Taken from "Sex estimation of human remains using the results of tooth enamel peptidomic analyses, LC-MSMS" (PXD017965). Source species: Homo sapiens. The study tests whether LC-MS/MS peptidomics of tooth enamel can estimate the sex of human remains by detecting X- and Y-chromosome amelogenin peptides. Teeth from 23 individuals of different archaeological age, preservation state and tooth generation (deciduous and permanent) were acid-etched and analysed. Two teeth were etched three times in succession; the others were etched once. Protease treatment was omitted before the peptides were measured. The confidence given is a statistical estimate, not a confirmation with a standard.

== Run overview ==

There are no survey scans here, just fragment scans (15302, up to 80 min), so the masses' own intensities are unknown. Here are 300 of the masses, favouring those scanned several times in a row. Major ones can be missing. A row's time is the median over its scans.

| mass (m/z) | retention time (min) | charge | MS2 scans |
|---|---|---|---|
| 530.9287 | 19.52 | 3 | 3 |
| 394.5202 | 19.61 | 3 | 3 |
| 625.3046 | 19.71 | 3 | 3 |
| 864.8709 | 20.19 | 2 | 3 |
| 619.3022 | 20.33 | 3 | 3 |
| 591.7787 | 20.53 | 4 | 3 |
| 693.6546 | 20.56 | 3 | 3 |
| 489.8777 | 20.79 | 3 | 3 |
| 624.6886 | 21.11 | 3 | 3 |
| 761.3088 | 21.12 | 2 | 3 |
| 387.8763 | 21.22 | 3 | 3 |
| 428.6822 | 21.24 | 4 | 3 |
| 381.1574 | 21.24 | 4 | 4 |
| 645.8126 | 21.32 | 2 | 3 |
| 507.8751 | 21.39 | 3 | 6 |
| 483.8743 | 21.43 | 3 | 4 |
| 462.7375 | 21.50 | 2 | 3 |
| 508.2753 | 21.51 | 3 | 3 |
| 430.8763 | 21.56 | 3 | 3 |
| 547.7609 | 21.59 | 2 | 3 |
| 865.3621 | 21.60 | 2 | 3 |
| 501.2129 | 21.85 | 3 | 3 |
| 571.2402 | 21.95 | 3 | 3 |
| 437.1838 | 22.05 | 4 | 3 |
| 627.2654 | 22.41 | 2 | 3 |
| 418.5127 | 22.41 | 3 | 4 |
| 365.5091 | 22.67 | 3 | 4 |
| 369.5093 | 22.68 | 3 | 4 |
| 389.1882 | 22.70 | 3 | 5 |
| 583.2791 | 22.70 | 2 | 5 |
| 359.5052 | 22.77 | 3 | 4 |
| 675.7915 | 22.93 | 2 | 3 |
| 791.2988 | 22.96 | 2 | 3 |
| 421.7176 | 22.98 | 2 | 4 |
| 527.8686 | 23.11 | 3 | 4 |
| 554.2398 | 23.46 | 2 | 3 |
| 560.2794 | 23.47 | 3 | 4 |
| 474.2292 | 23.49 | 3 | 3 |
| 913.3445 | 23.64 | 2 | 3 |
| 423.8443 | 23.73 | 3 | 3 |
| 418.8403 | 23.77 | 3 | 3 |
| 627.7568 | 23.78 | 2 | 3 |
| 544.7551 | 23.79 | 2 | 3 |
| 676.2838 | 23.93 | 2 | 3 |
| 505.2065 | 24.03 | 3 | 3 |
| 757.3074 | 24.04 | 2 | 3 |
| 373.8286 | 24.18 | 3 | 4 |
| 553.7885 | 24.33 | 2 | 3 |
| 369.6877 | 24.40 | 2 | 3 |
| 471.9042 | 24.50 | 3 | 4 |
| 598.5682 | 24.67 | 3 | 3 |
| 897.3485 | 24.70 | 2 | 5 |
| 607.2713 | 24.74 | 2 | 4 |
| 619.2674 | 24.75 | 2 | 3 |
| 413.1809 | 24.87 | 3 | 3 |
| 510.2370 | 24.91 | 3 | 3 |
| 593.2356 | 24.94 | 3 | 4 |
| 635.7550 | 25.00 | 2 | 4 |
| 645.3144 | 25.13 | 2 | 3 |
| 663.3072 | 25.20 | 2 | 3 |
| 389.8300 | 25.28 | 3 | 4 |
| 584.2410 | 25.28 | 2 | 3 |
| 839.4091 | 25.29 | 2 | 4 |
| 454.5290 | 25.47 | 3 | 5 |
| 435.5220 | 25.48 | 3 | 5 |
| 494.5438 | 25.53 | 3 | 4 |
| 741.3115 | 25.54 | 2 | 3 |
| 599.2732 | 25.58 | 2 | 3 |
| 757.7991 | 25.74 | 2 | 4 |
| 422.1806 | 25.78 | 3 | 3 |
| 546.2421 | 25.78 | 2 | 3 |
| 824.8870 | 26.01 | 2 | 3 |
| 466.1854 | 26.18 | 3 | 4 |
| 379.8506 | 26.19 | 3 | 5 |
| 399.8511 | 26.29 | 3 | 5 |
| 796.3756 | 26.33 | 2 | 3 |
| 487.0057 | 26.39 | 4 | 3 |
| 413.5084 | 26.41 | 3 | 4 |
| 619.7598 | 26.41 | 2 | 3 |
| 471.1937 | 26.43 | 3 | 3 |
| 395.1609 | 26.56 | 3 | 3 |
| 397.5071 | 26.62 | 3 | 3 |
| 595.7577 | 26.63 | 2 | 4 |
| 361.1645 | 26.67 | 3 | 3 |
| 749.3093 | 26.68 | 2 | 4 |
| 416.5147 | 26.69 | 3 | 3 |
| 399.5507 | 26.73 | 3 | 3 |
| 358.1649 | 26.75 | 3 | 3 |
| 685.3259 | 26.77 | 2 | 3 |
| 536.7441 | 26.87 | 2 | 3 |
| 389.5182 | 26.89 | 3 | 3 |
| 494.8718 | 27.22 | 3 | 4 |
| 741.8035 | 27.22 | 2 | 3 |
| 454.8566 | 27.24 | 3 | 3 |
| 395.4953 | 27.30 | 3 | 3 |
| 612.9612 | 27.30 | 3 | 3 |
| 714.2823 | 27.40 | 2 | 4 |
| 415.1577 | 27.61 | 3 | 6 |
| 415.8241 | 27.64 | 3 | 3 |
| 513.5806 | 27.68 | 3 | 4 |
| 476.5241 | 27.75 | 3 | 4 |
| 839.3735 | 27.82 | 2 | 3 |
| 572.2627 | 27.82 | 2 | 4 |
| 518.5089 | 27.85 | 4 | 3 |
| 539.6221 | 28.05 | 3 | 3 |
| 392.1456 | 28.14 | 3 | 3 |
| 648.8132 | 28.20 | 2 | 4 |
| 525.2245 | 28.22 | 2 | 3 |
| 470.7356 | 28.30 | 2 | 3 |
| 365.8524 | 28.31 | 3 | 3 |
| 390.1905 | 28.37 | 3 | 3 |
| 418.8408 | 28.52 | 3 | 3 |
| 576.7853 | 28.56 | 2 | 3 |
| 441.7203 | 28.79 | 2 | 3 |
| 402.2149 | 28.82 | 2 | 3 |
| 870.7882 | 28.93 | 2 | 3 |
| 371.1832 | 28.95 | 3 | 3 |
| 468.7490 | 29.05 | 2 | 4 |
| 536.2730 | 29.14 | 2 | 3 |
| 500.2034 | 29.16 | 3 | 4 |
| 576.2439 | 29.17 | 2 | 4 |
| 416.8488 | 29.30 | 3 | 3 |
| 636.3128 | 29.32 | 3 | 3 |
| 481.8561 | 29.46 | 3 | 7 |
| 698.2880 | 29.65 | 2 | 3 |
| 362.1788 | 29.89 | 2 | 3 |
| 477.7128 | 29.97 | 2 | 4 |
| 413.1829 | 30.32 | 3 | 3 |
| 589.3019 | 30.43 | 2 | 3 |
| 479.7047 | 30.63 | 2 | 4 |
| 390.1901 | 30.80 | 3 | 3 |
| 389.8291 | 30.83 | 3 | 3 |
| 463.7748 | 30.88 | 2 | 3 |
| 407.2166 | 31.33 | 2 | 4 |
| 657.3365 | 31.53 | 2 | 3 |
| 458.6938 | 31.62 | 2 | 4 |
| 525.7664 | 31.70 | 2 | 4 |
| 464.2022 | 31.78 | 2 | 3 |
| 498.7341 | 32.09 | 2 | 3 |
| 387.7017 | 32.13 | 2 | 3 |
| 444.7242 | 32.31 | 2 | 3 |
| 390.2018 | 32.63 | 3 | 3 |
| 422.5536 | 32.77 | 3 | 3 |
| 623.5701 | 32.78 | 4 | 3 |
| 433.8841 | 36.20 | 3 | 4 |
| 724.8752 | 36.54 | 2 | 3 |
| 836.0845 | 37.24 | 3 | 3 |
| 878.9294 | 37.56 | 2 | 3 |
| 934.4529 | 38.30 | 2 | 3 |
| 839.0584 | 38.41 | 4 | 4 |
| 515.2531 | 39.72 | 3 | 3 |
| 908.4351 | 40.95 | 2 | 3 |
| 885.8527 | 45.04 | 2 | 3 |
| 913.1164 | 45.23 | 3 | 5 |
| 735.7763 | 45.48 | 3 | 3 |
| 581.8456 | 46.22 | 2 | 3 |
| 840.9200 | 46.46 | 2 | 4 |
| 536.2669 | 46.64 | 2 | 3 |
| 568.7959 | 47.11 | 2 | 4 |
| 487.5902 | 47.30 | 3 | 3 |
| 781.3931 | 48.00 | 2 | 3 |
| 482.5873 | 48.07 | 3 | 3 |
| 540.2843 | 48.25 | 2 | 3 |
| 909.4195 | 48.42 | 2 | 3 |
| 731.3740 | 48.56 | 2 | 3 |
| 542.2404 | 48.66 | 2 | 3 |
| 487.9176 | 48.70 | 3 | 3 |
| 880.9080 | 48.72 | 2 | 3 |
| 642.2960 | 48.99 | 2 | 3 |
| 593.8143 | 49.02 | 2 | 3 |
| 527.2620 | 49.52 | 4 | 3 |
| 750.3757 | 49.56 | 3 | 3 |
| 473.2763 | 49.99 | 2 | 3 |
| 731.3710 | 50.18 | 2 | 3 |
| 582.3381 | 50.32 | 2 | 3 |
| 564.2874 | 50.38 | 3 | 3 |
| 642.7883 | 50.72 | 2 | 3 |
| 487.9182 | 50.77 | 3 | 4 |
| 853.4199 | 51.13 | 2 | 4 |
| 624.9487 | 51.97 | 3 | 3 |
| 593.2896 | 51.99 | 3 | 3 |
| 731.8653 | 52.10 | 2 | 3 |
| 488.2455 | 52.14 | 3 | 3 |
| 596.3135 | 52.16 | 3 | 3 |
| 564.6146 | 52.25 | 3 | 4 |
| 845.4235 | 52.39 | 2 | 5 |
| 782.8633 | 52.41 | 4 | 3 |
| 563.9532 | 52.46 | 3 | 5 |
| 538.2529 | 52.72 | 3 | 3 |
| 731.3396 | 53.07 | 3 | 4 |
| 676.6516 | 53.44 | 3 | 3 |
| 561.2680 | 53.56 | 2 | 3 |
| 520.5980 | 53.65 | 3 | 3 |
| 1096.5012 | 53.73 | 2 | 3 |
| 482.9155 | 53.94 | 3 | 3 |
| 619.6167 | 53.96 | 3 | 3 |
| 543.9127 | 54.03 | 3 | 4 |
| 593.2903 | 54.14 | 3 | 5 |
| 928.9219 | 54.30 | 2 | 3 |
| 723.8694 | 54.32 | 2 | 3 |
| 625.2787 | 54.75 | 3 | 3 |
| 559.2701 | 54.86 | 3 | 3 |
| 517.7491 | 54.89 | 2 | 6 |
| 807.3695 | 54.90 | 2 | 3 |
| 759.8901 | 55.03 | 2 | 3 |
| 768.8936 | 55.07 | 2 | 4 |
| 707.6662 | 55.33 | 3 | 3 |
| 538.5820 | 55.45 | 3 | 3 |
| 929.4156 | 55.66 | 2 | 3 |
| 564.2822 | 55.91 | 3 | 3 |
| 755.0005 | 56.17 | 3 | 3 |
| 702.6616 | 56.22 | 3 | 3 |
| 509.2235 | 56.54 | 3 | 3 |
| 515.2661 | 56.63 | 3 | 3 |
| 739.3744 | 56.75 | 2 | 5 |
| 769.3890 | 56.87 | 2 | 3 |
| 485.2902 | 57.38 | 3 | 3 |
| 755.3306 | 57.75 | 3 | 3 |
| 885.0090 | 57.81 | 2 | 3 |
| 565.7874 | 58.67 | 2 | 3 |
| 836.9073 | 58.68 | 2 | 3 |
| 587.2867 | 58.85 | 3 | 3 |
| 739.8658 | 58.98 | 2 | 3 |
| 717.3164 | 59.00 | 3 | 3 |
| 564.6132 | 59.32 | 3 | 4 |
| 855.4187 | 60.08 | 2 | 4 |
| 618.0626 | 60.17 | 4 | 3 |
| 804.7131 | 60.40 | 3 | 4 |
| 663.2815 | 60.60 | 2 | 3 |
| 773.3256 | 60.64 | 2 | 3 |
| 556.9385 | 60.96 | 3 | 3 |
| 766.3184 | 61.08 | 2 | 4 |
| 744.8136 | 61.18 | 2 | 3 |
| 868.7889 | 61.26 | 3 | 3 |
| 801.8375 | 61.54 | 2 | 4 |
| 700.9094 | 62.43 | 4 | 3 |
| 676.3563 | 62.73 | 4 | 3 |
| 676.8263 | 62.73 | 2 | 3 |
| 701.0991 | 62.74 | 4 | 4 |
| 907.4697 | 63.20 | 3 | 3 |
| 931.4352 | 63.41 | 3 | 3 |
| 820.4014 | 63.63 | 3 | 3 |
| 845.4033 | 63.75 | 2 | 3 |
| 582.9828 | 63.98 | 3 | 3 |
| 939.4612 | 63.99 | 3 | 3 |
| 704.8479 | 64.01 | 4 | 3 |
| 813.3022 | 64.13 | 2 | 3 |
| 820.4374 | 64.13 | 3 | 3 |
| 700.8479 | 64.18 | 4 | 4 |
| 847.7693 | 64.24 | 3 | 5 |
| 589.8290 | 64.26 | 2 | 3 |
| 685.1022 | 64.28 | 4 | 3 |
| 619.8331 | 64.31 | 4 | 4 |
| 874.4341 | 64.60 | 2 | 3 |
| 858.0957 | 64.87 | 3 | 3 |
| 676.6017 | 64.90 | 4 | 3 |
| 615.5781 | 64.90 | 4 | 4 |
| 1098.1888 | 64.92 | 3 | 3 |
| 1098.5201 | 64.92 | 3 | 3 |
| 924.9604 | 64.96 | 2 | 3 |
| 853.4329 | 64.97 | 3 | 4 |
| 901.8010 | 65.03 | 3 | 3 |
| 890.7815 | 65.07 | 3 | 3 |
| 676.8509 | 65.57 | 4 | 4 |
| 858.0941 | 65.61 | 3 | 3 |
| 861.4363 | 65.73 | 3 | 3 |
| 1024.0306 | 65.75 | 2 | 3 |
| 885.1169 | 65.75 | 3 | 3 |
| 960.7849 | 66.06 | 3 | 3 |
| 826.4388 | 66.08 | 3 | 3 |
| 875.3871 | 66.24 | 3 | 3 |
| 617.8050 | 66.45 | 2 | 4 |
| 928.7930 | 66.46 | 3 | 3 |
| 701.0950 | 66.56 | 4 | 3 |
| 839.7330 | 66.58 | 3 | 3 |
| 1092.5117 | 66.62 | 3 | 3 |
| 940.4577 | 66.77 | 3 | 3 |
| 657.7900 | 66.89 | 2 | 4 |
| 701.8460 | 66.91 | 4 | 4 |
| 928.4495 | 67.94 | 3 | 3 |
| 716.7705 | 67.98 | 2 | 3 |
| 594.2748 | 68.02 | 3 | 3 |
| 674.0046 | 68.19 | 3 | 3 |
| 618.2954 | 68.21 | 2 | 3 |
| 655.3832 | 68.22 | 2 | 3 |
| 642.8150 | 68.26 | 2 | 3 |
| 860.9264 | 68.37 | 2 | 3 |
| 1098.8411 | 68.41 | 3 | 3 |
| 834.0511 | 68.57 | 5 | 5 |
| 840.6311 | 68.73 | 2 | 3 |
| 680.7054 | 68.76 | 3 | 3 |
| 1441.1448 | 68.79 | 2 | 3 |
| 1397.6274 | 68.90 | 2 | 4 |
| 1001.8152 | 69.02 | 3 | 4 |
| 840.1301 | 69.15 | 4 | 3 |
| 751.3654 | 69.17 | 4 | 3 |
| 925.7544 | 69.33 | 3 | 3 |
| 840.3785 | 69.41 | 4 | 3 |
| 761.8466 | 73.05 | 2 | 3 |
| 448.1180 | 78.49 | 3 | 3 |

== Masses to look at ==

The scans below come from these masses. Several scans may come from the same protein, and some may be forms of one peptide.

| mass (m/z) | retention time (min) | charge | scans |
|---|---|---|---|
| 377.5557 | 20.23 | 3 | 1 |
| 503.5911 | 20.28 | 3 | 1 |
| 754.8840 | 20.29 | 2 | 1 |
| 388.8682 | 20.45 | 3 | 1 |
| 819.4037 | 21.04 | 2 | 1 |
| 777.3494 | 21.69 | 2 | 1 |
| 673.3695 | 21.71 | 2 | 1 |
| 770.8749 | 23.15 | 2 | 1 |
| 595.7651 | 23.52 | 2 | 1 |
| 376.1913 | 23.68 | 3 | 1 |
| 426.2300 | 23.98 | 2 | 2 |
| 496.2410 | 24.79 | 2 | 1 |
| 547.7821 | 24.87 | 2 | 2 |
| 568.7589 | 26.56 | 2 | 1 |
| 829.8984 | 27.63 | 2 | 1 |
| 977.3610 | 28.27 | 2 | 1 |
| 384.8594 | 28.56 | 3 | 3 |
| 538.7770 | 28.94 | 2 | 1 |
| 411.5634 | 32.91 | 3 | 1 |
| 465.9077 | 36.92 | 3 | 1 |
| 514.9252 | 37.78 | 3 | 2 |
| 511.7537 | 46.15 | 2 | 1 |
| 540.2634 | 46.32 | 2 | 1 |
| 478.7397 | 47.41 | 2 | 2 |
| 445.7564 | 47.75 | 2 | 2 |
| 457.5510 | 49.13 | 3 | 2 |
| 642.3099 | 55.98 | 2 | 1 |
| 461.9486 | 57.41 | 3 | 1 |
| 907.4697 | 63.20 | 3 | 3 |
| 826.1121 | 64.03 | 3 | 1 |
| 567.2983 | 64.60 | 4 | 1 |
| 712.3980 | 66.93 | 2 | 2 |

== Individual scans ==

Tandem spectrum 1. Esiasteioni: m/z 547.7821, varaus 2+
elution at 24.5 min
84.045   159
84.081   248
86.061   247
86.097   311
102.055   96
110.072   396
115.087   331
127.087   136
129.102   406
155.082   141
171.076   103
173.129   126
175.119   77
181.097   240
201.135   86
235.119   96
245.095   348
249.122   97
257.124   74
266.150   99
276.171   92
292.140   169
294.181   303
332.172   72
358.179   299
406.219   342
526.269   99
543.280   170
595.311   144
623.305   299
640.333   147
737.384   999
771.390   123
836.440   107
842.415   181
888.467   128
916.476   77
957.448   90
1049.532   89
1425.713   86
Peptide: M[Oxidation]PLPPHPGHP-[Amidated], probability 0.99
Source protein: Amelogenin, X isoform (AMELX, Q99217) (or a close relative)
Interpreted peaks: y1 115.087 | y4 406.219 | y5 543.280 | y6 640.333 | y7 737.384 | b2 245.095 | b3 358.179 | b2-CH4SO 181.097 | b3-CH4SO 294.181 | b9-CH4SO 916.476 | int PG-CO 127.087 | int PG 155.082 | int PH 235.119 | int HPG 292.140 | int PPH 332.172 | int PPHPGH 623.305 | L/I immonium 86.097 | H immonium 110.072

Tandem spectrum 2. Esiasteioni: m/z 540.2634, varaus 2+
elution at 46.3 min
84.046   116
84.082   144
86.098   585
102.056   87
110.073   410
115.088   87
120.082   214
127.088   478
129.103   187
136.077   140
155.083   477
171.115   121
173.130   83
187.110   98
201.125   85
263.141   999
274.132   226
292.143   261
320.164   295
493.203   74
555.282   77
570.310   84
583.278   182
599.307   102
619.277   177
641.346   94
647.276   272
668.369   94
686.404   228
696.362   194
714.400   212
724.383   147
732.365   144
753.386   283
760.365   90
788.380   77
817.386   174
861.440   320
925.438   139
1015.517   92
Peptide: GPHM[Oxidation]AHLGPF, probability 0.90
Source protein: Enamelin (ENAM, Q9NRM1)
Interpreted peaks: y2 263.141 | y3 320.164 | y5 570.310 | y6 641.346 | y7 788.380 | y8 925.438 | b2 155.083 | b3 292.143 | b6 647.276 | b7 760.365 | b8 817.386 | y7-CH4SO 724.383 | y8-CH4SO 861.440 | b3-H2O 274.132 | b6-CH4SO 583.278 | b7-CH4SO 696.362 | b8-CH4SO 753.386 | a2 127.088 | a6 619.277 | a7 732.365 | int LG 171.115 | int HM[Oxidation]AH 493.203 | L/I immonium 86.098 | H immonium 110.073 | F immonium 120.082

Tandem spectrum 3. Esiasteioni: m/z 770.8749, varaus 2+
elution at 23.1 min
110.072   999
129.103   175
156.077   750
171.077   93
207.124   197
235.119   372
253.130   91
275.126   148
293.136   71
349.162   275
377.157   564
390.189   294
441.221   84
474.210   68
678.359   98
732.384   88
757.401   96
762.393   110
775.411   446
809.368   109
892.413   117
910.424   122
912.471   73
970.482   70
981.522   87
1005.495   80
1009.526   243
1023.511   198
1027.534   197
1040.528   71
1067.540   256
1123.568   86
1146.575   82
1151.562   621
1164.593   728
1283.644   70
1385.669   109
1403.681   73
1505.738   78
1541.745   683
Peptide: [Gln->pyro-Glu]-QQHPPTHTLQPHH, probability 0.99
Source protein: Amelogenin, X isoform (AMELX, Q99217)
Interpreted peaks: y1 156.077 | y2 293.136 | y3 390.189 | y6 732.384 | y8 970.482 | y9 1067.540 | y10 1164.593 | b3 377.157 | b4 474.210 | b7 809.368 | b8 910.424 | b9 1023.511 | b10 1151.562 | b12 1385.669 | y2-H2O 275.126 | y10-H2O 1146.575 | y11-H2O 1283.644 | b8-H2O 892.413 | b9-H2O 1005.495 | a3 349.162 | a10 1123.568 | int HP-CO 207.124 | int HP 235.119 | int PTHTLQ 678.359 | H immonium 110.072

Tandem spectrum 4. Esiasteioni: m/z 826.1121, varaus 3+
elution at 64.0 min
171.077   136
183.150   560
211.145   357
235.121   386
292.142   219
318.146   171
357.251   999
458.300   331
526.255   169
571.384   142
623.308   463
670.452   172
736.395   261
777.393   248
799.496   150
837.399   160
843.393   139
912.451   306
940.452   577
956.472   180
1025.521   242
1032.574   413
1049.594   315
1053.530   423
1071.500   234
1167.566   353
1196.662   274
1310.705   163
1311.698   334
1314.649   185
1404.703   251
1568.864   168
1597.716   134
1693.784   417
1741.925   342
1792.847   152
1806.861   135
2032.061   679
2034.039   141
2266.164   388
Peptide: LPPHPGHPGYINFSYEVLTPLK, probability 0.99
Source protein: Amelogenin, X isoform (AMELX, Q99217)
Interpreted peaks: y3 357.251 | y4 458.300 | y5 571.384 | y6 670.452 | y7 799.496 | y9 1049.594 | y10 1196.662 | y11 1310.705 | y18 2032.061 | y20 2266.164 | b2 211.145 | b7 736.395 | b10 1053.530 | b16 1806.861 | y9-NH3 1032.574 | a2 183.150 | int PH 235.121 | int HPG 292.142 | int PGY 318.146 | int PHPGH 526.255 | int PPHPGH 623.308

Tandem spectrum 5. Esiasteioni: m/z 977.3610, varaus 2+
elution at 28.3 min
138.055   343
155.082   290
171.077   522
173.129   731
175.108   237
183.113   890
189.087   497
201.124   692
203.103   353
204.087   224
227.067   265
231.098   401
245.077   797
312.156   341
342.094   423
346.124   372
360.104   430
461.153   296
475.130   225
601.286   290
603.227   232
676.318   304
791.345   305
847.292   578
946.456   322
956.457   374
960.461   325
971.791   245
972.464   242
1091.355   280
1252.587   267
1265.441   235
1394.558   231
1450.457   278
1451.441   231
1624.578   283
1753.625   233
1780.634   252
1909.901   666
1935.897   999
Peptide: VTEDDEDEDDDKEDEVG, probability 0.90
Source protein: Testican-1 (SPOCK1, Q08629)
Interpreted peaks: y2 175.108 | y6 676.318 | y7 791.345 | y11 1265.441 | y14 1624.578 | y15 1753.625 | b2 201.124 | b2-H2O 183.113 | b3-H2O 312.156 | a2 173.129 | int EDD-H2O 342.094 | int TED 346.124 | int EDD 360.104 | int TEDD 461.153 | int DDED 475.130

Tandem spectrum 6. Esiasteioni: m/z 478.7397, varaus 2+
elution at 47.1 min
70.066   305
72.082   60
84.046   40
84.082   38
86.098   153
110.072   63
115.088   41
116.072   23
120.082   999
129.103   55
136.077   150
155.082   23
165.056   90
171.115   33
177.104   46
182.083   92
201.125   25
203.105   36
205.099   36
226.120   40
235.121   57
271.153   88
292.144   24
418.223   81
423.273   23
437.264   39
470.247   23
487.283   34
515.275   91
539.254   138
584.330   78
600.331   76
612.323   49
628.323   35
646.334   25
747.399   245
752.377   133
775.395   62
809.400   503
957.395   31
Peptide: FGGRPPYY, probability 0.90
Source protein: Enamelin (ENAM, Q9NRM1)
Interpreted peaks: y1 182.083 | y4 539.254 | y6 752.377 | y7 809.400 | b2 205.099 | b4 418.223 | b5 515.275 | b7 775.395 | a2 177.104 | a5 487.283 | a7 747.399 | int GGR 271.153 | P immonium 70.066 | F immonium 120.082 | Y immonium 136.077

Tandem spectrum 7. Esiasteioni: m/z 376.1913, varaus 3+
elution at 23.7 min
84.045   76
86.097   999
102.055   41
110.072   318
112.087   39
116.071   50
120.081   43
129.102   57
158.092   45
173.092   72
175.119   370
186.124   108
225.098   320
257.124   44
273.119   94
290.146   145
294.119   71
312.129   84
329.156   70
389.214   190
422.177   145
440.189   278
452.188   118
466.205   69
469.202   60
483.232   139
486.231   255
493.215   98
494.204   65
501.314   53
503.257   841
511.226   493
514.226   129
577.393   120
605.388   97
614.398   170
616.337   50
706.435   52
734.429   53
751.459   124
Peptide: SHSQAINVDR, probability 0.99
Source protein: Amelogenin, Y isoform (AMELY, Q99218)
Interpreted peaks: y1 175.119 | y2 290.146 | y3 389.214 | y4 503.257 | y5 616.337 | b2 225.098 | b3 312.129 | b4 440.189 | b5 511.226 | y1-NH3 158.092 | y2-NH3 273.119 | y4-NH3 486.231 | b3-H2O 294.119 | b4-H2O 422.177 | b5-H2O 493.215 | b5-NH3 494.204 | a5 483.232 | Q-NH3 immonium 84.045 | L/I immonium 86.097 | H immonium 110.072 | R-NH3 immonium 112.087

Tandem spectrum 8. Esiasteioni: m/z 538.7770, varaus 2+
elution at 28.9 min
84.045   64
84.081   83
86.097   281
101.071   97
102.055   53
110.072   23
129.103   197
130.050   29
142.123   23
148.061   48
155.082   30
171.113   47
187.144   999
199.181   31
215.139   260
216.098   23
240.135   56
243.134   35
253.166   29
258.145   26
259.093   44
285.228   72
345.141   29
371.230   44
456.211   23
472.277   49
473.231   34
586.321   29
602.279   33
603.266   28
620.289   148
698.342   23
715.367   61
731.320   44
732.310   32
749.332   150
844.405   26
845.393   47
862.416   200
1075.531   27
Peptide: TLIEKTNEE, probability 0.99
Source protein: Clusterin (CLU, P10909)
Interpreted peaks: y1 148.061 | y5 620.289 | y6 749.332 | y7 862.416 | b2 215.139 | y1-H2O 130.050 | y2-H2O 259.093 | y5-H2O 602.279 | y5-NH3 603.266 | y6-H2O 731.320 | y6-NH3 732.310 | y7-H2O 844.405 | y7-NH3 845.393 | a2 187.144 | int TN 216.098 | int EK-H2O 240.135 | int IE 243.134 | int EK 258.145 | int TNE 345.141 | int IEK 371.230 | int IEKT 472.277 | E-H2O immonium 84.045 | K-NH3 immonium 84.081 | L/I immonium 86.097 | E immonium 102.055

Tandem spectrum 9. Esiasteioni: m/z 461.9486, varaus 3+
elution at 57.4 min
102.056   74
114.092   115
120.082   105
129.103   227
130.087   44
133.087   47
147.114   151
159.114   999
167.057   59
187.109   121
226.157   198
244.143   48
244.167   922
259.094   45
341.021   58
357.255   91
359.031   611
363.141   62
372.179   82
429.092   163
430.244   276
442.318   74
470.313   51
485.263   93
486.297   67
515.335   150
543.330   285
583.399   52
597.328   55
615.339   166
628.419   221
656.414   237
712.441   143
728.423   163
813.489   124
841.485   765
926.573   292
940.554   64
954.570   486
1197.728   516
Peptide: SVSRIIIEELPK, probability 0.99
Source protein: Collagen triple helix repeat-containing protein 1 (CTHRC1, Q96CG8)
Interpreted peaks: y1 147.114 | y2 244.167 | y3 357.255 | y4 486.297 | y5 615.339 | y6 728.423 | y10 1197.728 | b2 187.109 | b4 430.244 | b5 543.330 | b6 656.414 | y1-H2O 129.103 | y1-NH3 130.087 | y2-H2O 226.157 | y5-H2O 597.328 | a2 159.114 | a5 515.335 | a6 628.419 | int SR 244.143 | int EE 259.094 | int IEE 372.179 | int SRII 470.313 | int IIEE 485.263 | E immonium 102.056

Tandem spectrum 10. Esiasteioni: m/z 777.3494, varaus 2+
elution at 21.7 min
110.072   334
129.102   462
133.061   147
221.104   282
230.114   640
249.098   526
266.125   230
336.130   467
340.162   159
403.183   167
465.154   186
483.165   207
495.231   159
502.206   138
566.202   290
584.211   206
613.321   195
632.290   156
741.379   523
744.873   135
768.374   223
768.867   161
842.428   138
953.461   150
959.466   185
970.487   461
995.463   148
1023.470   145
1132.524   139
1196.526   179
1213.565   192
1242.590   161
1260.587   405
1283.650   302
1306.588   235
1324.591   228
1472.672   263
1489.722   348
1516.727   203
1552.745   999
Peptide: [Gln->pyro-Glu]-QHSM[Oxidation]TPIQHHQPN, probability 0.99
Source protein: Amelogenin, X isoform (AMELX, Q99217)
Interpreted peaks: y1 133.061 | y2 230.114 | y4 495.231 | y5 632.290 | y8 970.487 | b2 249.098 | b3 336.130 | b4 483.165 | b5 584.211 | b10 1196.526 | b11 1324.591 | y3-H2O 340.162 | y8-NH3 953.461 | b4-H2O 465.154 | b5-H2O 566.202 | b9-CH4SO 995.463 | b10-CH4SO 1132.524 | b11-CH4SO 1260.587 | a2 221.104 | int QH 266.125 | int QHH 403.183 | int PIQHH 613.321 | int PIQHHQ 741.379 | H immonium 110.072

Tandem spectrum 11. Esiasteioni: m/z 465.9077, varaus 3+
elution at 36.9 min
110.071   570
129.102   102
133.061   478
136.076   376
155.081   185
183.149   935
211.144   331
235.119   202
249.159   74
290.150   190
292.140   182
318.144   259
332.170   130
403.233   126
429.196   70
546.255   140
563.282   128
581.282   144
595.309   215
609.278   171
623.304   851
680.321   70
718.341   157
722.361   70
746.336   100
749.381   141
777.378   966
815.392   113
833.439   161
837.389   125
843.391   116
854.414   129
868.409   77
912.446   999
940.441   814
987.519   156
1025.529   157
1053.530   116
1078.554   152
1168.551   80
Peptide: PLPPHPGHPGYIN, probability 0.90
Source protein: Amelogenin, X isoform (AMELX, Q99217) (or a close relative)
Interpreted peaks: y1 133.061 | y5 563.282 | y8 854.414 | b2 211.144 | b8 833.439 | b10 987.519 | y5-NH3 546.255 | y8-NH3 837.389 | y11-NH3 1168.551 | a2 183.149 | int HPG 292.140 | int PGY 318.144 | int PPH 332.170 | int HPGH 429.196 | int PGHPGY 609.278 | int PPHPGH 623.304 | H immonium 110.071 | Y immonium 136.076

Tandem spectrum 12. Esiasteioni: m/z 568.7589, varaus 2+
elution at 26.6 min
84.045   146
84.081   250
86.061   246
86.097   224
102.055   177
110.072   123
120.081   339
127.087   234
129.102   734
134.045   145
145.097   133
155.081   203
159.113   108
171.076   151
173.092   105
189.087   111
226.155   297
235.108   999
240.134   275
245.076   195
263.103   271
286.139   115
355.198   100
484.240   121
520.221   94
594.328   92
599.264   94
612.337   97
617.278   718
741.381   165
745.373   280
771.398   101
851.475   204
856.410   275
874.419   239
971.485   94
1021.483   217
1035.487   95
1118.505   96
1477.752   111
Peptide: DFEKPKEED, probability 0.99
Source protein: Enamelin (ENAM, Q9NRM1)
Interpreted peaks: y1 134.045 | y4 520.221 | y5 617.278 | y8 1021.483 | b2 263.103 | b7 874.419 | y2-H2O 245.076 | y5-H2O 599.264 | b7-H2O 856.410 | a2 235.108 | int KP 226.155 | int EKP 355.198 | int PKEE 484.240 | E-H2O immonium 84.045 | K-NH3 immonium 84.081 | E immonium 102.055 | F immonium 120.081

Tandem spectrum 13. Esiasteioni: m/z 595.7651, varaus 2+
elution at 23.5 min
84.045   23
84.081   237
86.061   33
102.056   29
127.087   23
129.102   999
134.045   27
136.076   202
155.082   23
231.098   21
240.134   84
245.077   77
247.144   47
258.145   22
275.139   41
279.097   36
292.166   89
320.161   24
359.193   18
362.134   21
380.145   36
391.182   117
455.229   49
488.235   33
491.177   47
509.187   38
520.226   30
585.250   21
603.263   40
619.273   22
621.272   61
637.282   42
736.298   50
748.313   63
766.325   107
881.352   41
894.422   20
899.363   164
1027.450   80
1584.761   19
Peptide: YKYDTEKED, probability 0.99
Source protein: Matrix metalloproteinase-20 (MMP20, O60882)
Interpreted peaks: y1 134.045 | y3 391.182 | y4 520.226 | y5 621.272 | y6 736.298 | y7 899.363 | y8 1027.450 | b2 292.166 | b3 455.229 | y2-H2O 245.077 | y5-H2O 603.263 | y7-H2O 881.352 | b2-NH3 275.139 | int TEK 359.193 | int YDT-H2O 362.134 | int YDT 380.145 | int TEKE 488.235 | int YDTE 509.187 | E-H2O immonium 84.045 | K-NH3 immonium 84.081 | E immonium 102.056 | Y immonium 136.076

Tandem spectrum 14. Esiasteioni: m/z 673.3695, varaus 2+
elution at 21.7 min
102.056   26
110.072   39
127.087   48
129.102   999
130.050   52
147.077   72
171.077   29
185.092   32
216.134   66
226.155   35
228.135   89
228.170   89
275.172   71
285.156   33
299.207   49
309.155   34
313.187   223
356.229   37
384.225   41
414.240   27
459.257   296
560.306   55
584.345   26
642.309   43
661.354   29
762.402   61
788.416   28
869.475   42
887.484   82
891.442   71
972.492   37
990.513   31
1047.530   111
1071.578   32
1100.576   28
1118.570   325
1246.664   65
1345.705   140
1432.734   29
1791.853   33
Peptide: VKAGVETTTPSKQ, probability 0.99
Source protein: Immunoglobulin lambda constant 2 (IGLC2, P0DOY2) (or a close relative)
Interpreted peaks: y1 147.077 | y2 275.172 | y4 459.257 | y5 560.306 | y6 661.354 | y7 762.402 | y8 891.442 | y9 990.513 | y10 1047.530 | y11 1118.570 | y12 1246.664 | b2 228.170 | b3 299.207 | b4 356.229 | b6 584.345 | b9 887.484 | b11 1071.578 | y1-NH3 130.050 | y9-H2O 972.492 | b9-H2O 869.475 | int PS 185.092 | int SK 216.134 | int AGV 228.135 | int PSK 313.187 | E immonium 102.056

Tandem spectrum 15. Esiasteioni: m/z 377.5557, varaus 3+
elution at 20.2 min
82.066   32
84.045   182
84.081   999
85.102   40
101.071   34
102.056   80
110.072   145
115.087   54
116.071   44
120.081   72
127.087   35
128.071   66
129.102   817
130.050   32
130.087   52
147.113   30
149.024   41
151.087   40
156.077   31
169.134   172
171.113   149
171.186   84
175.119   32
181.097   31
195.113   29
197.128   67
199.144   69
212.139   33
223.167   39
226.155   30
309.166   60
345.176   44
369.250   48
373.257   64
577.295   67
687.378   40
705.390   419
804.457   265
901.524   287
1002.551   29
Peptide: KTPVSDRVTK, probability 0.99
Source protein: Albumin (ALB, P02768)
Interpreted peaks: y1 147.113 | y6 705.390 | y7 804.457 | y9 1002.551 | y1-H2O 129.102 | y1-NH3 130.087 | y2-NH3++ 116.071 | y6-H2O 687.378 | b2-H2O 212.139 | K-NH3 immonium 84.081

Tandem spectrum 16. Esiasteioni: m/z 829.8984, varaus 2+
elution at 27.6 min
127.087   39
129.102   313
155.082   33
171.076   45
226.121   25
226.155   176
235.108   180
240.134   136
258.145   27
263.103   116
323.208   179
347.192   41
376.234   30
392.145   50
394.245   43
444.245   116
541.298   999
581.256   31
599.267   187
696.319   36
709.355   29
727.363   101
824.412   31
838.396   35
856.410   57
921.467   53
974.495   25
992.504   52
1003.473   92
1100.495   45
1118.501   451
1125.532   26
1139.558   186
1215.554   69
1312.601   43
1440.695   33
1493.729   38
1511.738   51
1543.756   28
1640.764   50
Relative to scan 12, the neutral mass is about 522.28 Da heavier. Shared peaks include that scan's b2. Moved by the same mass: that scan's y5 to 1139.558 (y10 here), y8 to 1543.756 (y13 here).
Peptide: DFEKPKEEDPPKAE, probability 0.99
Source protein: Enamelin (ENAM, Q9NRM1)
Interpreted peaks: y3 347.192 | y4 444.245 | y5 541.298 | y10 1139.558 | y13 1543.756 | b2 263.103 | b3 392.145 | b8 1003.473 | b9 1118.501 | b10 1215.554 | b11 1312.601 | b12 1440.695 | b13 1511.738 | b9-H2O 1100.495 | b13-H2O 1493.729 | a2 235.108 | int KP 226.155 | int EK-H2O 240.134 | int EK 258.145 | int PPK 323.208 | int PPKA 394.245 | int PKEED 599.267 | int PKEEDP 696.319

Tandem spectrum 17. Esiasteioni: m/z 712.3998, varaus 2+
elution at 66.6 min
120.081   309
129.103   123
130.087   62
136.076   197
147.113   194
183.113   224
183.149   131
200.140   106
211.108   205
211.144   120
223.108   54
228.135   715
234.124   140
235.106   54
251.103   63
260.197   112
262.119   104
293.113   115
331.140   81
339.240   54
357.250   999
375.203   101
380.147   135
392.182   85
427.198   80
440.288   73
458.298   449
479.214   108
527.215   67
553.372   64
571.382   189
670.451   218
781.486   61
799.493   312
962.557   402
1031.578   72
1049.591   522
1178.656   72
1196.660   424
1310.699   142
Relative to scan 4, the neutral mass is about 1052.53 Da lighter. Recurring here: scan 4's y3, y4, y5, y6, y7, y9, y10 and y11.
Peptide: INFSYEVLTPLK, probability 0.99
Source protein: Amelogenin, X isoform (AMELX, Q99217)
Interpreted peaks: y1 147.113 | y2 260.197 | y3 357.250 | y4 458.298 | y5 571.382 | y6 670.451 | y7 799.493 | y8 962.557 | y9 1049.591 | y10 1196.660 | y11 1310.699 | b2 228.135 | b3 375.203 | y1-H2O 129.103 | y1-NH3 130.087 | y3-H2O 339.240 | y4-H2O 440.288 | y5-H2O 553.372 | y7-H2O 781.486 | y9-H2O 1031.578 | y10-H2O 1178.656 | b2-NH3 211.108 | a2 200.140 | int PL-CO 183.149 | int PL 211.144 | int SY-CO 223.108 | int NF-CO 234.124 | int FS 235.106 | int SY 251.103 | int NF 262.119 | int YE 293.113 | int SYE 380.147 | int YEV 392.182 | int SYEV 479.214 | int FSYE 527.215 | F immonium 120.081 | Y immonium 136.076

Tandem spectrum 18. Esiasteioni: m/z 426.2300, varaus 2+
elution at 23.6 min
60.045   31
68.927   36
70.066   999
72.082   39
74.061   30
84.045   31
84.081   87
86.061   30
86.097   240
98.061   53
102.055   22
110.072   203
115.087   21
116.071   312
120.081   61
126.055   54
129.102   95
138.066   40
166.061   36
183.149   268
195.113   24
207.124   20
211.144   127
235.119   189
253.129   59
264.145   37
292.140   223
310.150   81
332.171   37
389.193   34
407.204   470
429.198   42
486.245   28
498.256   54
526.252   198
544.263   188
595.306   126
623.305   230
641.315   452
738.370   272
Peptide: LPPHPGHP, probability 0.99
Source protein: Amelogenin, X isoform (AMELX, Q99217) (or a close relative)
Interpreted peaks: y1 116.071 | y2 253.129 | y3 310.150 | y4 407.204 | y5 544.263 | y6 641.315 | y7 738.370 | b2 211.144 | y1-H2O 98.061 | y2-H2O 235.119 | y3-H2O 292.140 | y4-H2O 389.193 | a2 183.149 | int PP 195.113 | int PPH 332.171 | int HPGH 429.198 | int PPHPG 486.245 | int PHPGH 526.252 | int PPHPGH 623.305 | P immonium 70.066 | L/I immonium 86.097 | H immonium 110.072

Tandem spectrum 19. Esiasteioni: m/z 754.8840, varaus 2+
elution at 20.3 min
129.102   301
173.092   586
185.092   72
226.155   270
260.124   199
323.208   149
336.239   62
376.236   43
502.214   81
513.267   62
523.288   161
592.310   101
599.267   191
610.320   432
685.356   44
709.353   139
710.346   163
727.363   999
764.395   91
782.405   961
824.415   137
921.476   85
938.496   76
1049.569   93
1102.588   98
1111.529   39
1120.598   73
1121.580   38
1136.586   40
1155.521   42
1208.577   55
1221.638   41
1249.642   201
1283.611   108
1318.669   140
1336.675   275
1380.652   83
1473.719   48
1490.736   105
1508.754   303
Peptide: KPKEEDPPKAESPG, probability 0.99
Source protein: Enamelin (ENAM, Q9NRM1)
Interpreted peaks: y2 173.092 | y3 260.124 | y7 685.356 | y8 782.405 | y11 1155.521 | y12 1283.611 | y13 1380.652 | b2 226.155 | b6 727.363 | b7 824.415 | b8 921.476 | b9 1049.569 | b10 1120.598 | b11 1249.642 | b12 1336.675 | y8-H2O 764.395 | b3-H2O 336.239 | b6-H2O 709.353 | b10-H2O 1102.588 | b12-H2O 1318.669 | precursor 1508.754 | int SP 185.092 | int PPK 323.208 | int KEED 502.214 | int PKAES 513.267 | int PPKAE 523.288 | int PKEED 599.267 | int PPKAES 610.320

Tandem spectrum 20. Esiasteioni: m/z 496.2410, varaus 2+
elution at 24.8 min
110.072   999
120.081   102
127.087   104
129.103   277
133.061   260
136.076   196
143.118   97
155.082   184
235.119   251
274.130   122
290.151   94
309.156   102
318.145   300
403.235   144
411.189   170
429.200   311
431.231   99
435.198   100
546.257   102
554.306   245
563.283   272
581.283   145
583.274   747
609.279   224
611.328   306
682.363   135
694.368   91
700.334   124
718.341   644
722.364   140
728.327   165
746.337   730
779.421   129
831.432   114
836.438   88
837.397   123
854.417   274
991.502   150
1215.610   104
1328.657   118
Against scan 11, the neutral mass is about 404.23 Da lighter. Recurring here: that scan's y1, y5 and y8. Moved by the same mass: that scan's b8 to 429.200 (b4 here), b10 to 583.274 (b6 here).
Peptide: HPGHPGYIN, probability 0.99
Source protein: Amelogenin, X isoform (AMELX, Q99217) (or a close relative)
Interpreted peaks: y1 133.061 | y5 563.283 | y8 854.417 | b2 235.119 | b4 429.200 | b6 583.274 | b7 746.337 | y5-NH3 546.257 | y8-NH3 837.397 | b3-H2O 274.130 | b4-H2O 411.189 | b7-H2O 728.327 | a7 718.341 | int PG-CO 127.087 | int PG 155.082 | int PGY 318.145 | int PGYI 431.231 | int PGHPGY 609.279 | H immonium 110.072 | Y immonium 136.076

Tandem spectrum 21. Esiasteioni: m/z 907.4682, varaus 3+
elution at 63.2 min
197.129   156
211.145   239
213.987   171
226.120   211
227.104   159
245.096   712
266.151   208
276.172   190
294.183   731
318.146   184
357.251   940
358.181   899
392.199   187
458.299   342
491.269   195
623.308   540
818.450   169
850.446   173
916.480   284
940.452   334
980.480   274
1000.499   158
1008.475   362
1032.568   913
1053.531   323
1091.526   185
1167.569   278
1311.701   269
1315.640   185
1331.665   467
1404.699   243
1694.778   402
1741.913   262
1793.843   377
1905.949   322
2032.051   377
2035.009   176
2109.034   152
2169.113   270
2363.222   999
Against scan 4, the neutral mass is about 244.07 Da heavier. The peaks in common include that scan's y3, y4 and y18. Shifted by that mass: scan 4's b7 to 980.480 (b9 here).
Peptide: M[Oxidation]PLPPHPGHPGYINFSYEVLTPLK, probability 0.90
Source protein: Amelogenin, X isoform (AMELX, Q99217)
Interpreted peaks: y3 357.251 | y4 458.299 | y18 2032.051 | y19 2169.113 | y21 2363.222 | b2 245.096 | b3 358.181 | b9 980.480 | y9-NH3 1032.568 | b3-CH4SO 294.183 | b9-CH4SO 916.480 | int PL 211.145 | int PGY 318.146 | int PPHPGH 623.308

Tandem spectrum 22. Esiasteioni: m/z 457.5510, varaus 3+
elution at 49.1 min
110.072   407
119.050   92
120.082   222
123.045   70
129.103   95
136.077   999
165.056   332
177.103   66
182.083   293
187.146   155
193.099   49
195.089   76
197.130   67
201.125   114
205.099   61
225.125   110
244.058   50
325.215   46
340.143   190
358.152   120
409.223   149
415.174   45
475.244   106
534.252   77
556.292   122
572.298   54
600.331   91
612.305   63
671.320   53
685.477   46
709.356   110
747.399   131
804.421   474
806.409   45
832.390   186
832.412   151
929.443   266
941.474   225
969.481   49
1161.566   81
Against scan 6, the neutral mass is about 414.17 Da heavier. The peaks in common include scan 6's y1. Moved by the same mass: that scan's b4 to 832.390 (b8 here), b5 to 929.443 (b9 here).
Peptide: GYHGFGGRPPYY, probability 0.90
Source protein: Enamelin (ENAM, Q9NRM1)
Interpreted peaks: y1 182.083 | b3 358.152 | b4 415.174 | b8 832.390 | b9 929.443 | b3-H2O 340.143 | a2 193.099 | int GF-CO 177.103 | int HG 195.089 | int GF 205.099 | H immonium 110.072 | F immonium 120.082 | Y immonium 136.077

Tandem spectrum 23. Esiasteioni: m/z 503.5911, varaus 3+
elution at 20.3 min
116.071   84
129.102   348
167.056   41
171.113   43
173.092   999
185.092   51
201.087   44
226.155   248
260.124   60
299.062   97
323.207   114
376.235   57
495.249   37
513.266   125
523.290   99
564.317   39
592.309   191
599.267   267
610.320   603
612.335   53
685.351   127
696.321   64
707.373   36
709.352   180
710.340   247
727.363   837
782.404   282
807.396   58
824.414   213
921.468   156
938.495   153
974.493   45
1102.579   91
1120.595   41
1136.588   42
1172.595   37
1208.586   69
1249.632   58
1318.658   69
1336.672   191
Same neutral mass as scan 19, at another charge and at about the same time. Recurring here: that scan's b8, b10, b11, b12, y2, y3, y7 and y8.
Peptide: KPKEEDPPKAESPG, probability 0.99
Source protein: Enamelin (ENAM, Q9NRM1)
Interpreted peaks: y2 173.092 | y3 260.124 | y7 685.351 | y8 782.404 | b2 226.155 | b5 612.335 | b6 727.363 | b7 824.414 | b8 921.468 | b10 1120.595 | b11 1249.632 | b12 1336.672 | b6-H2O 709.352 | b6-NH3 710.340 | b10-H2O 1102.579 | b12-H2O 1318.658 | int SP 185.092 | int AE 201.087 | int PPK 323.207 | int PKAES 513.266 | int PPKAE 523.290 | int PKEED 599.267 | int PPKAES 610.320 | int PKEEDP 696.321

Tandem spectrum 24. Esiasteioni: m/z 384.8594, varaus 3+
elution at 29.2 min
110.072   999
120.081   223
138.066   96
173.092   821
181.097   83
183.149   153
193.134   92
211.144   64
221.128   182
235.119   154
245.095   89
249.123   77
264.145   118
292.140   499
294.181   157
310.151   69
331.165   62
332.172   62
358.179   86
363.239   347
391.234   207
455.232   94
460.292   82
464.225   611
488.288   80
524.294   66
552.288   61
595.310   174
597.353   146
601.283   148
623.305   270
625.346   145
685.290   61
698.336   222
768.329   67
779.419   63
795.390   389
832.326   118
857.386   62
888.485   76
Against scan 21, this peptide measures about 1567.83 Da lighter. Recurring here: that scan's b2 and b3. Moved by the same mass: that scan's y18 to 464.225 (y5 here), y19 to 601.283 (y6 here), y21 to 795.390 (y8 here).
Peptide: M[Oxidation]PLPPHPGHPG, probability 0.99
Source protein: Amelogenin, X isoform (AMELX, Q99217) (or a close relative)
Interpreted peaks: y2 173.092 | y3 310.151 | y5 464.225 | y6 601.283 | y7 698.336 | y8 795.390 | b2 245.095 | b3 358.179 | b4 455.232 | b5 552.288 | y3-H2O 292.140 | b2-CH4SO 181.097 | b3-CH4SO 294.181 | b4-CH4SO 391.234 | b5-CH4SO 488.288 | b6-CH4SO 625.346 | b8-CH4SO 779.419 | int PL-CO 183.149 | int PL 211.144 | int PH 235.119 | int PPH 332.172 | int PPHPGH 623.305 | H immonium 110.072

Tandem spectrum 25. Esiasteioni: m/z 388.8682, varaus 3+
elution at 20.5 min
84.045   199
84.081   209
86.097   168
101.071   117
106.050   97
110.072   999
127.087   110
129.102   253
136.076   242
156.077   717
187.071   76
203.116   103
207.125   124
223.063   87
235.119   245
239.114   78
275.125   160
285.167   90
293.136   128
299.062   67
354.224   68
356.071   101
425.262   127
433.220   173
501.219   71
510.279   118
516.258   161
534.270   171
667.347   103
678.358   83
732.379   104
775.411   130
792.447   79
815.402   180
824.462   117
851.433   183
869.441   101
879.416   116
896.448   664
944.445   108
Relative to scan 3, this peptide measures about 376.15 Da lighter. The peaks in common include that scan's y1, y2 and y6. Moved by the same mass: that scan's b7 to 433.220 (b4 here), b8 to 534.270 (b5 here), b10 to 775.411 (b7 here).
Peptide: PPTHTLQPHH, probability 0.99
Source protein: Amelogenin, X isoform (AMELX, Q99217)
Interpreted peaks: y1 156.077 | y2 293.136 | y6 732.379 | y7 869.441 | b4 433.220 | b5 534.270 | b7 775.411 | y2-H2O 275.125 | y4-NH3 501.219 | y7-H2O 851.433 | b5-H2O 516.258 | int PH-CO 207.125 | int PH 235.119 | int TH 239.114 | int PTHTLQ 678.358 | Q-NH3 immonium 84.045 | L/I immonium 86.097 | Q immonium 101.071 | H immonium 110.072

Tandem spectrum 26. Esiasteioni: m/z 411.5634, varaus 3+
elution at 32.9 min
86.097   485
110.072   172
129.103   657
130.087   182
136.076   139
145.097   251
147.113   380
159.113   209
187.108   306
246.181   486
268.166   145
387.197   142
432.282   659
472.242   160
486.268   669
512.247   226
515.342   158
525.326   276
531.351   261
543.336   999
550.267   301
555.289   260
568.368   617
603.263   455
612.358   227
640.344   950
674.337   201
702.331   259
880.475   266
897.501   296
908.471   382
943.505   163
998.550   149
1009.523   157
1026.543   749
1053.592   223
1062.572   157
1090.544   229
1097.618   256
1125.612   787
Peptide: TEKEDVVSVVK, probability 0.99
Source protein: Matrix metalloproteinase-20 (MMP20, O60882)
Interpreted peaks: y1 147.113 | y2 246.181 | y4 432.282 | y5 531.351 | b5 603.263 | b6 702.331 | y1-H2O 129.103 | y1-NH3 130.087 | a6 674.337

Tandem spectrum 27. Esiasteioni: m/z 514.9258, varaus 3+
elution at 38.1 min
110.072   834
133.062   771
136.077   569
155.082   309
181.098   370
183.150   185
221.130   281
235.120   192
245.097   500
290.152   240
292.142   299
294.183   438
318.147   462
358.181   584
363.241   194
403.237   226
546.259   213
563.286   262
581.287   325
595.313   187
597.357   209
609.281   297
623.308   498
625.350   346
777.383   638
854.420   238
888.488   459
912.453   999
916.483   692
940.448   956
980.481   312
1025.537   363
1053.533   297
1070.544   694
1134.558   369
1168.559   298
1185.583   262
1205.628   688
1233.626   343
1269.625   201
Compared with scan 24, the neutral mass is about 390.20 Da heavier. Shared peaks include scan 24's b2 and b3. Moved by the same mass: scan 24's y2 to 563.286 (y5 here), y5 to 854.420 (y8 here), y8 to 1185.583 (y11 here).
Peptide: M[Oxidation]PLPPHPGHPGYIN, probability 0.90
Source protein: Amelogenin, X isoform (AMELX, Q99217) (or a close relative)
Interpreted peaks: y1 133.062 | y5 563.286 | y8 854.420 | y11 1185.583 | b2 245.097 | b3 358.181 | b9 980.481 | b11 1134.558 | y5-NH3 546.259 | y11-NH3 1168.559 | b2-CH4SO 181.098 | b3-CH4SO 294.183 | b6-CH4SO 625.350 | b9-CH4SO 916.483 | b12-CH4SO 1233.626 | int HPG 292.142 | int PGY 318.147 | int PGHPGY 609.281 | int PPHPGH 623.308 | H immonium 110.072 | Y immonium 136.077

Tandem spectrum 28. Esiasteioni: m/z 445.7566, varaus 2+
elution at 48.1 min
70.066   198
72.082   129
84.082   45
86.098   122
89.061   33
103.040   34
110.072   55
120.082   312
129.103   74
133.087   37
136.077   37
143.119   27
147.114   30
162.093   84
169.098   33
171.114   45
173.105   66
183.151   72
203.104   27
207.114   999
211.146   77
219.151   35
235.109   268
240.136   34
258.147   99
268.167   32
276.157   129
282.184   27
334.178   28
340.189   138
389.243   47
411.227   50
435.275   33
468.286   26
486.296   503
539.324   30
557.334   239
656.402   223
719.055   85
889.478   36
Peptide: SFVAPLEK, probability 0.90
Source protein: Pigment epithelium-derived factor (SERPINF1, P36955)
Interpreted peaks: y1 147.114 | y2 276.157 | y3 389.243 | y4 486.296 | y5 557.334 | y6 656.402 | b2 235.109 | b3 334.178 | y1-H2O 129.103 | y2-H2O 258.147 | y4-H2O 468.286 | y5-H2O 539.324 | a2 207.114 | int VA-CO 143.119 | int AP 169.098 | int VA 171.114 | int PL-CO 183.151 | int PL 211.146 | int VAP 268.167 | int APL 282.184 | int PLE 340.189 | int APLE 411.227 | P immonium 70.066 | V immonium 72.082 | K-NH3 immonium 84.082 | L/I immonium 86.098 | F immonium 120.082

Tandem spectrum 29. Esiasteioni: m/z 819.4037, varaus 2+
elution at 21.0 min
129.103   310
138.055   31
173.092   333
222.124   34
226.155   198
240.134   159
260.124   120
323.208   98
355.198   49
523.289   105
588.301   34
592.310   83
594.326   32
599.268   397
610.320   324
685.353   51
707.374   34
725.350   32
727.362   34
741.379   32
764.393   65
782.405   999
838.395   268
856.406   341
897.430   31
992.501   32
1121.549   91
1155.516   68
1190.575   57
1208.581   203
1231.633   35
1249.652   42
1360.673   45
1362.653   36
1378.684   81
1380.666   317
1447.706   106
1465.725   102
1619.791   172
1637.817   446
Against scan 19, this peptide measures about 129.04 Da heavier. The peaks in common include that scan's y2, y3, y7, y8, y11 and y13. Moved by the same mass: that scan's b2 to 355.198 (b3 here), b6 to 856.406 (b7 here), b10 to 1249.652 (b11 here), b11 to 1378.684 (b12 here), b12 to 1465.725 (b13 here).
Peptide: EKPKEEDPPKAESPG, probability 0.99
Source protein: Enamelin (ENAM, Q9NRM1)
Interpreted peaks: y2 173.092 | y3 260.124 | y6 588.301 | y7 685.353 | y8 782.405 | y9 897.430 | y11 1155.516 | y13 1380.666 | b3 355.198 | b6 741.379 | b7 856.406 | b11 1249.652 | b12 1378.684 | b13 1465.725 | y8-H2O 764.393 | y13-H2O 1362.653 | b2-H2O 240.134 | b5-H2O 594.326 | b7-H2O 838.395 | b11-H2O 1231.633 | b12-H2O 1360.673 | b13-H2O 1447.706 | int KP 226.155 | int PPK 323.208 | int PPKAE 523.289 | int PKEED 599.268 | int PPKAES 610.320

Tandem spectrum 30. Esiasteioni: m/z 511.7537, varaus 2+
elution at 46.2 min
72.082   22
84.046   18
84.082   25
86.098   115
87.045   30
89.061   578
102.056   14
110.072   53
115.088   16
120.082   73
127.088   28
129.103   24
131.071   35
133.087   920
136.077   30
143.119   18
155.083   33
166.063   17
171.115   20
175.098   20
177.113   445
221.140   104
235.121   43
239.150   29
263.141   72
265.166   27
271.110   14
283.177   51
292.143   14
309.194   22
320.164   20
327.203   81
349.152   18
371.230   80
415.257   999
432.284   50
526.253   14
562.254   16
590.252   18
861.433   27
Compared with scan 2, this peptide measures about 57.02 Da lighter. The peaks in common include that scan's y2 and y3. Moved by the same mass: that scan's b3 to 235.121 (b2 here), b6 to 590.252 (b5 here).
Peptide: PHM[Oxidation]AHLGPF, probability 0.85
Source protein: Enamelin (ENAM, Q9NRM1)
Interpreted peaks: y2 263.141 | y3 320.164 | b2 235.121 | b5 590.252 | y8-CH4SO 861.433 | b5-CH4SO 526.253 | a5 562.254 | L/I immonium 86.098 | H immonium 110.072 | F immonium 120.082

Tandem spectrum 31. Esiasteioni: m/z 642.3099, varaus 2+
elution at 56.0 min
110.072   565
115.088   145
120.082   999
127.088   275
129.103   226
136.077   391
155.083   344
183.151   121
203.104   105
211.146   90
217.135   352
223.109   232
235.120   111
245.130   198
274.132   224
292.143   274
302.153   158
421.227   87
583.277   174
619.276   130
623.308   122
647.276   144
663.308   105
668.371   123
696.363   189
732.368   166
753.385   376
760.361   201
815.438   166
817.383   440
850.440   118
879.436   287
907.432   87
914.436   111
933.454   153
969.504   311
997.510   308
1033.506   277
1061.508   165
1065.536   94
Compared with scan 2, the neutral mass is about 204.09 Da heavier. The peaks in common include scan 2's b2, b3, b6, b7 and b8.
Peptide: GPHM[Oxidation]AHLGPFFG, probability 0.90
Source protein: Enamelin (ENAM, Q9NRM1)
Interpreted peaks: y2 223.109 | b2 155.083 | b3 292.143 | b6 647.276 | b7 760.361 | b8 817.383 | b9 914.436 | b10 1061.508 | y10-CH4SO 1065.536 | b3-H2O 274.132 | b6-CH4SO 583.277 | b7-CH4SO 696.363 | b8-CH4SO 753.385 | b9-CH4SO 850.440 | b10-CH4SO 997.510 | a2 127.088 | a7 732.368 | a10 1033.506 | int PF-CO 217.135 | int PH 235.120 | int PF 245.130 | int GPF 302.153 | H immonium 110.072 | F immonium 120.082

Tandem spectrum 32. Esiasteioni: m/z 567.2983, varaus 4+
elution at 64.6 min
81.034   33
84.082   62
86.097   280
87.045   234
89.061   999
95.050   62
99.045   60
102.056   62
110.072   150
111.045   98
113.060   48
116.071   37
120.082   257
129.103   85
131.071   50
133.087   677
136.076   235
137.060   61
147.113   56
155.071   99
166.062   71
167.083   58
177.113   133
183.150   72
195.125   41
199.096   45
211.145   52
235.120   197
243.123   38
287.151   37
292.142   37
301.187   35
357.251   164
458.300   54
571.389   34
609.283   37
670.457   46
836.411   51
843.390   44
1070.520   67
Compared with scan 4, the neutral mass is about 210.15 Da lighter. Recurring here: scan 4's y3, y4, y5 and y6. Shifted by that mass: scan 4's b10 to 843.390 (b8 here).
Peptide: PHPGHPGYINFSYEVLTPLK, probability 0.90
Source protein: Amelogenin, X isoform (AMELX, Q99217)
Interpreted peaks: y1 147.113 | y3 357.251 | y4 458.300 | y5 571.389 | y6 670.457 | b2 235.120 | b8 843.390 | b10 1070.520 | y1-H2O 129.103 | int HPG 292.142 | int PGHPGY 609.283 | K-NH3 immonium 84.082 | L/I immonium 86.097 | E immonium 102.056 | H immonium 110.072 | F immonium 120.082 | Y immonium 136.076

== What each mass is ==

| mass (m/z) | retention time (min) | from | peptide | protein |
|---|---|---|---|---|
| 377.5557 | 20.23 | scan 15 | KTPVSDRVTK | ALB |
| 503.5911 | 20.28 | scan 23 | KPKEEDPPKAESPG | ENAM |
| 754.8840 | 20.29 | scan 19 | KPKEEDPPKAESPG | ENAM |
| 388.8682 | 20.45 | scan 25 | PPTHTLQPHH | AMELX |
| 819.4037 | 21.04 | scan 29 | EKPKEEDPPKAESPG | ENAM |
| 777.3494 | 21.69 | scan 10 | [Gln->pyro-Glu]-QHSM[Oxidation]TPIQHHQPN | AMELX |
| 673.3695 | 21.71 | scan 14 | VKAGVETTTPSKQ | IGLC2 (or a close relative) |
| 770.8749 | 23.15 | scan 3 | [Gln->pyro-Glu]-QQHPPTHTLQPHH | AMELX |
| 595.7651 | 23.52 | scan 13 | YKYDTEKED | MMP20 |
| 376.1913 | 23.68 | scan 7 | SHSQAINVDR | AMELY |
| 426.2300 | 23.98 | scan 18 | LPPHPGHP | AMELX (or a close relative) |
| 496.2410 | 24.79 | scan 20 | HPGHPGYIN | AMELX (or a close relative) |
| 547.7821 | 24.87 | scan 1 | M[Oxidation]PLPPHPGHP-[Amidated] | AMELX (or a close relative) |
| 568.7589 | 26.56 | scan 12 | DFEKPKEED | ENAM |
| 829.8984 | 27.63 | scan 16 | DFEKPKEEDPPKAE | ENAM |
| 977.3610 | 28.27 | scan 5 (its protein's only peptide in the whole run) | VTEDDEDEDDDKEDEVG | SPOCK1 (rests on one peptide) |
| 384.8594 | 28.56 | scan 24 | M[Oxidation]PLPPHPGHPG | AMELX (or a close relative) |
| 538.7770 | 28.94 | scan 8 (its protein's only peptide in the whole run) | TLIEKTNEE | CLU (rests on one peptide) |
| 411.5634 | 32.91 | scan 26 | TEKEDVVSVVK | MMP20 |
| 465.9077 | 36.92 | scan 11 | PLPPHPGHPGYIN | AMELX (or a close relative) |
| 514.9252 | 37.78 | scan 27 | M[Oxidation]PLPPHPGHPGYIN | AMELX (or a close relative) |
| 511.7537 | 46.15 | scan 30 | PHM[Oxidation]AHLGPF | ENAM |
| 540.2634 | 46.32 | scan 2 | GPHM[Oxidation]AHLGPF | ENAM |
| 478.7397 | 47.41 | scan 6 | FGGRPPYY | ENAM |
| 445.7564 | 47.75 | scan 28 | SFVAPLEK | SERPINF1 |
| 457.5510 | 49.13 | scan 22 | GYHGFGGRPPYY | ENAM |
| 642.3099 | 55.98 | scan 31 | GPHM[Oxidation]AHLGPFFG | ENAM |
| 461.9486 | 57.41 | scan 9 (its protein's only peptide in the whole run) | SVSRIIIEELPK | CTHRC1 (rests on one peptide) |
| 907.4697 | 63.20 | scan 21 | M[Oxidation]PLPPHPGHPGYINFSYEVLTPLK | AMELX |
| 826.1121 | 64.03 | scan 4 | LPPHPGHPGYINFSYEVLTPLK | AMELX |
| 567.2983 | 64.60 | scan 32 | PHPGHPGYINFSYEVLTPLK | AMELX |
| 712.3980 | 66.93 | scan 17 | INFSYEVLTPLK | AMELX |

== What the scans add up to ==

- Scans 1, 3, 4, 10, 11, 17, 18, 20, 21, 24, 25, 27 and 32: 13 peptides of Amelogenin, X isoform (AMELX, Q99217). These scans cover residues 17-40, 71-83 and 106-118 of its 191 residues. 6 of the peptides could also come from a close relative.
- Scans 2, 6, 12, 16, 19, 22, 23, 29, 30 and 31: 9 peptides of Enamelin (ENAM, Q9NRM1). These scans cover residues 68-79, 204-215 and 223-239 of its 1142 residues.
- Scans 13 and 26: 2 peptides of Matrix metalloproteinase-20 (MMP20, O60882). These scans cover residues 462-476 of its 483 residues.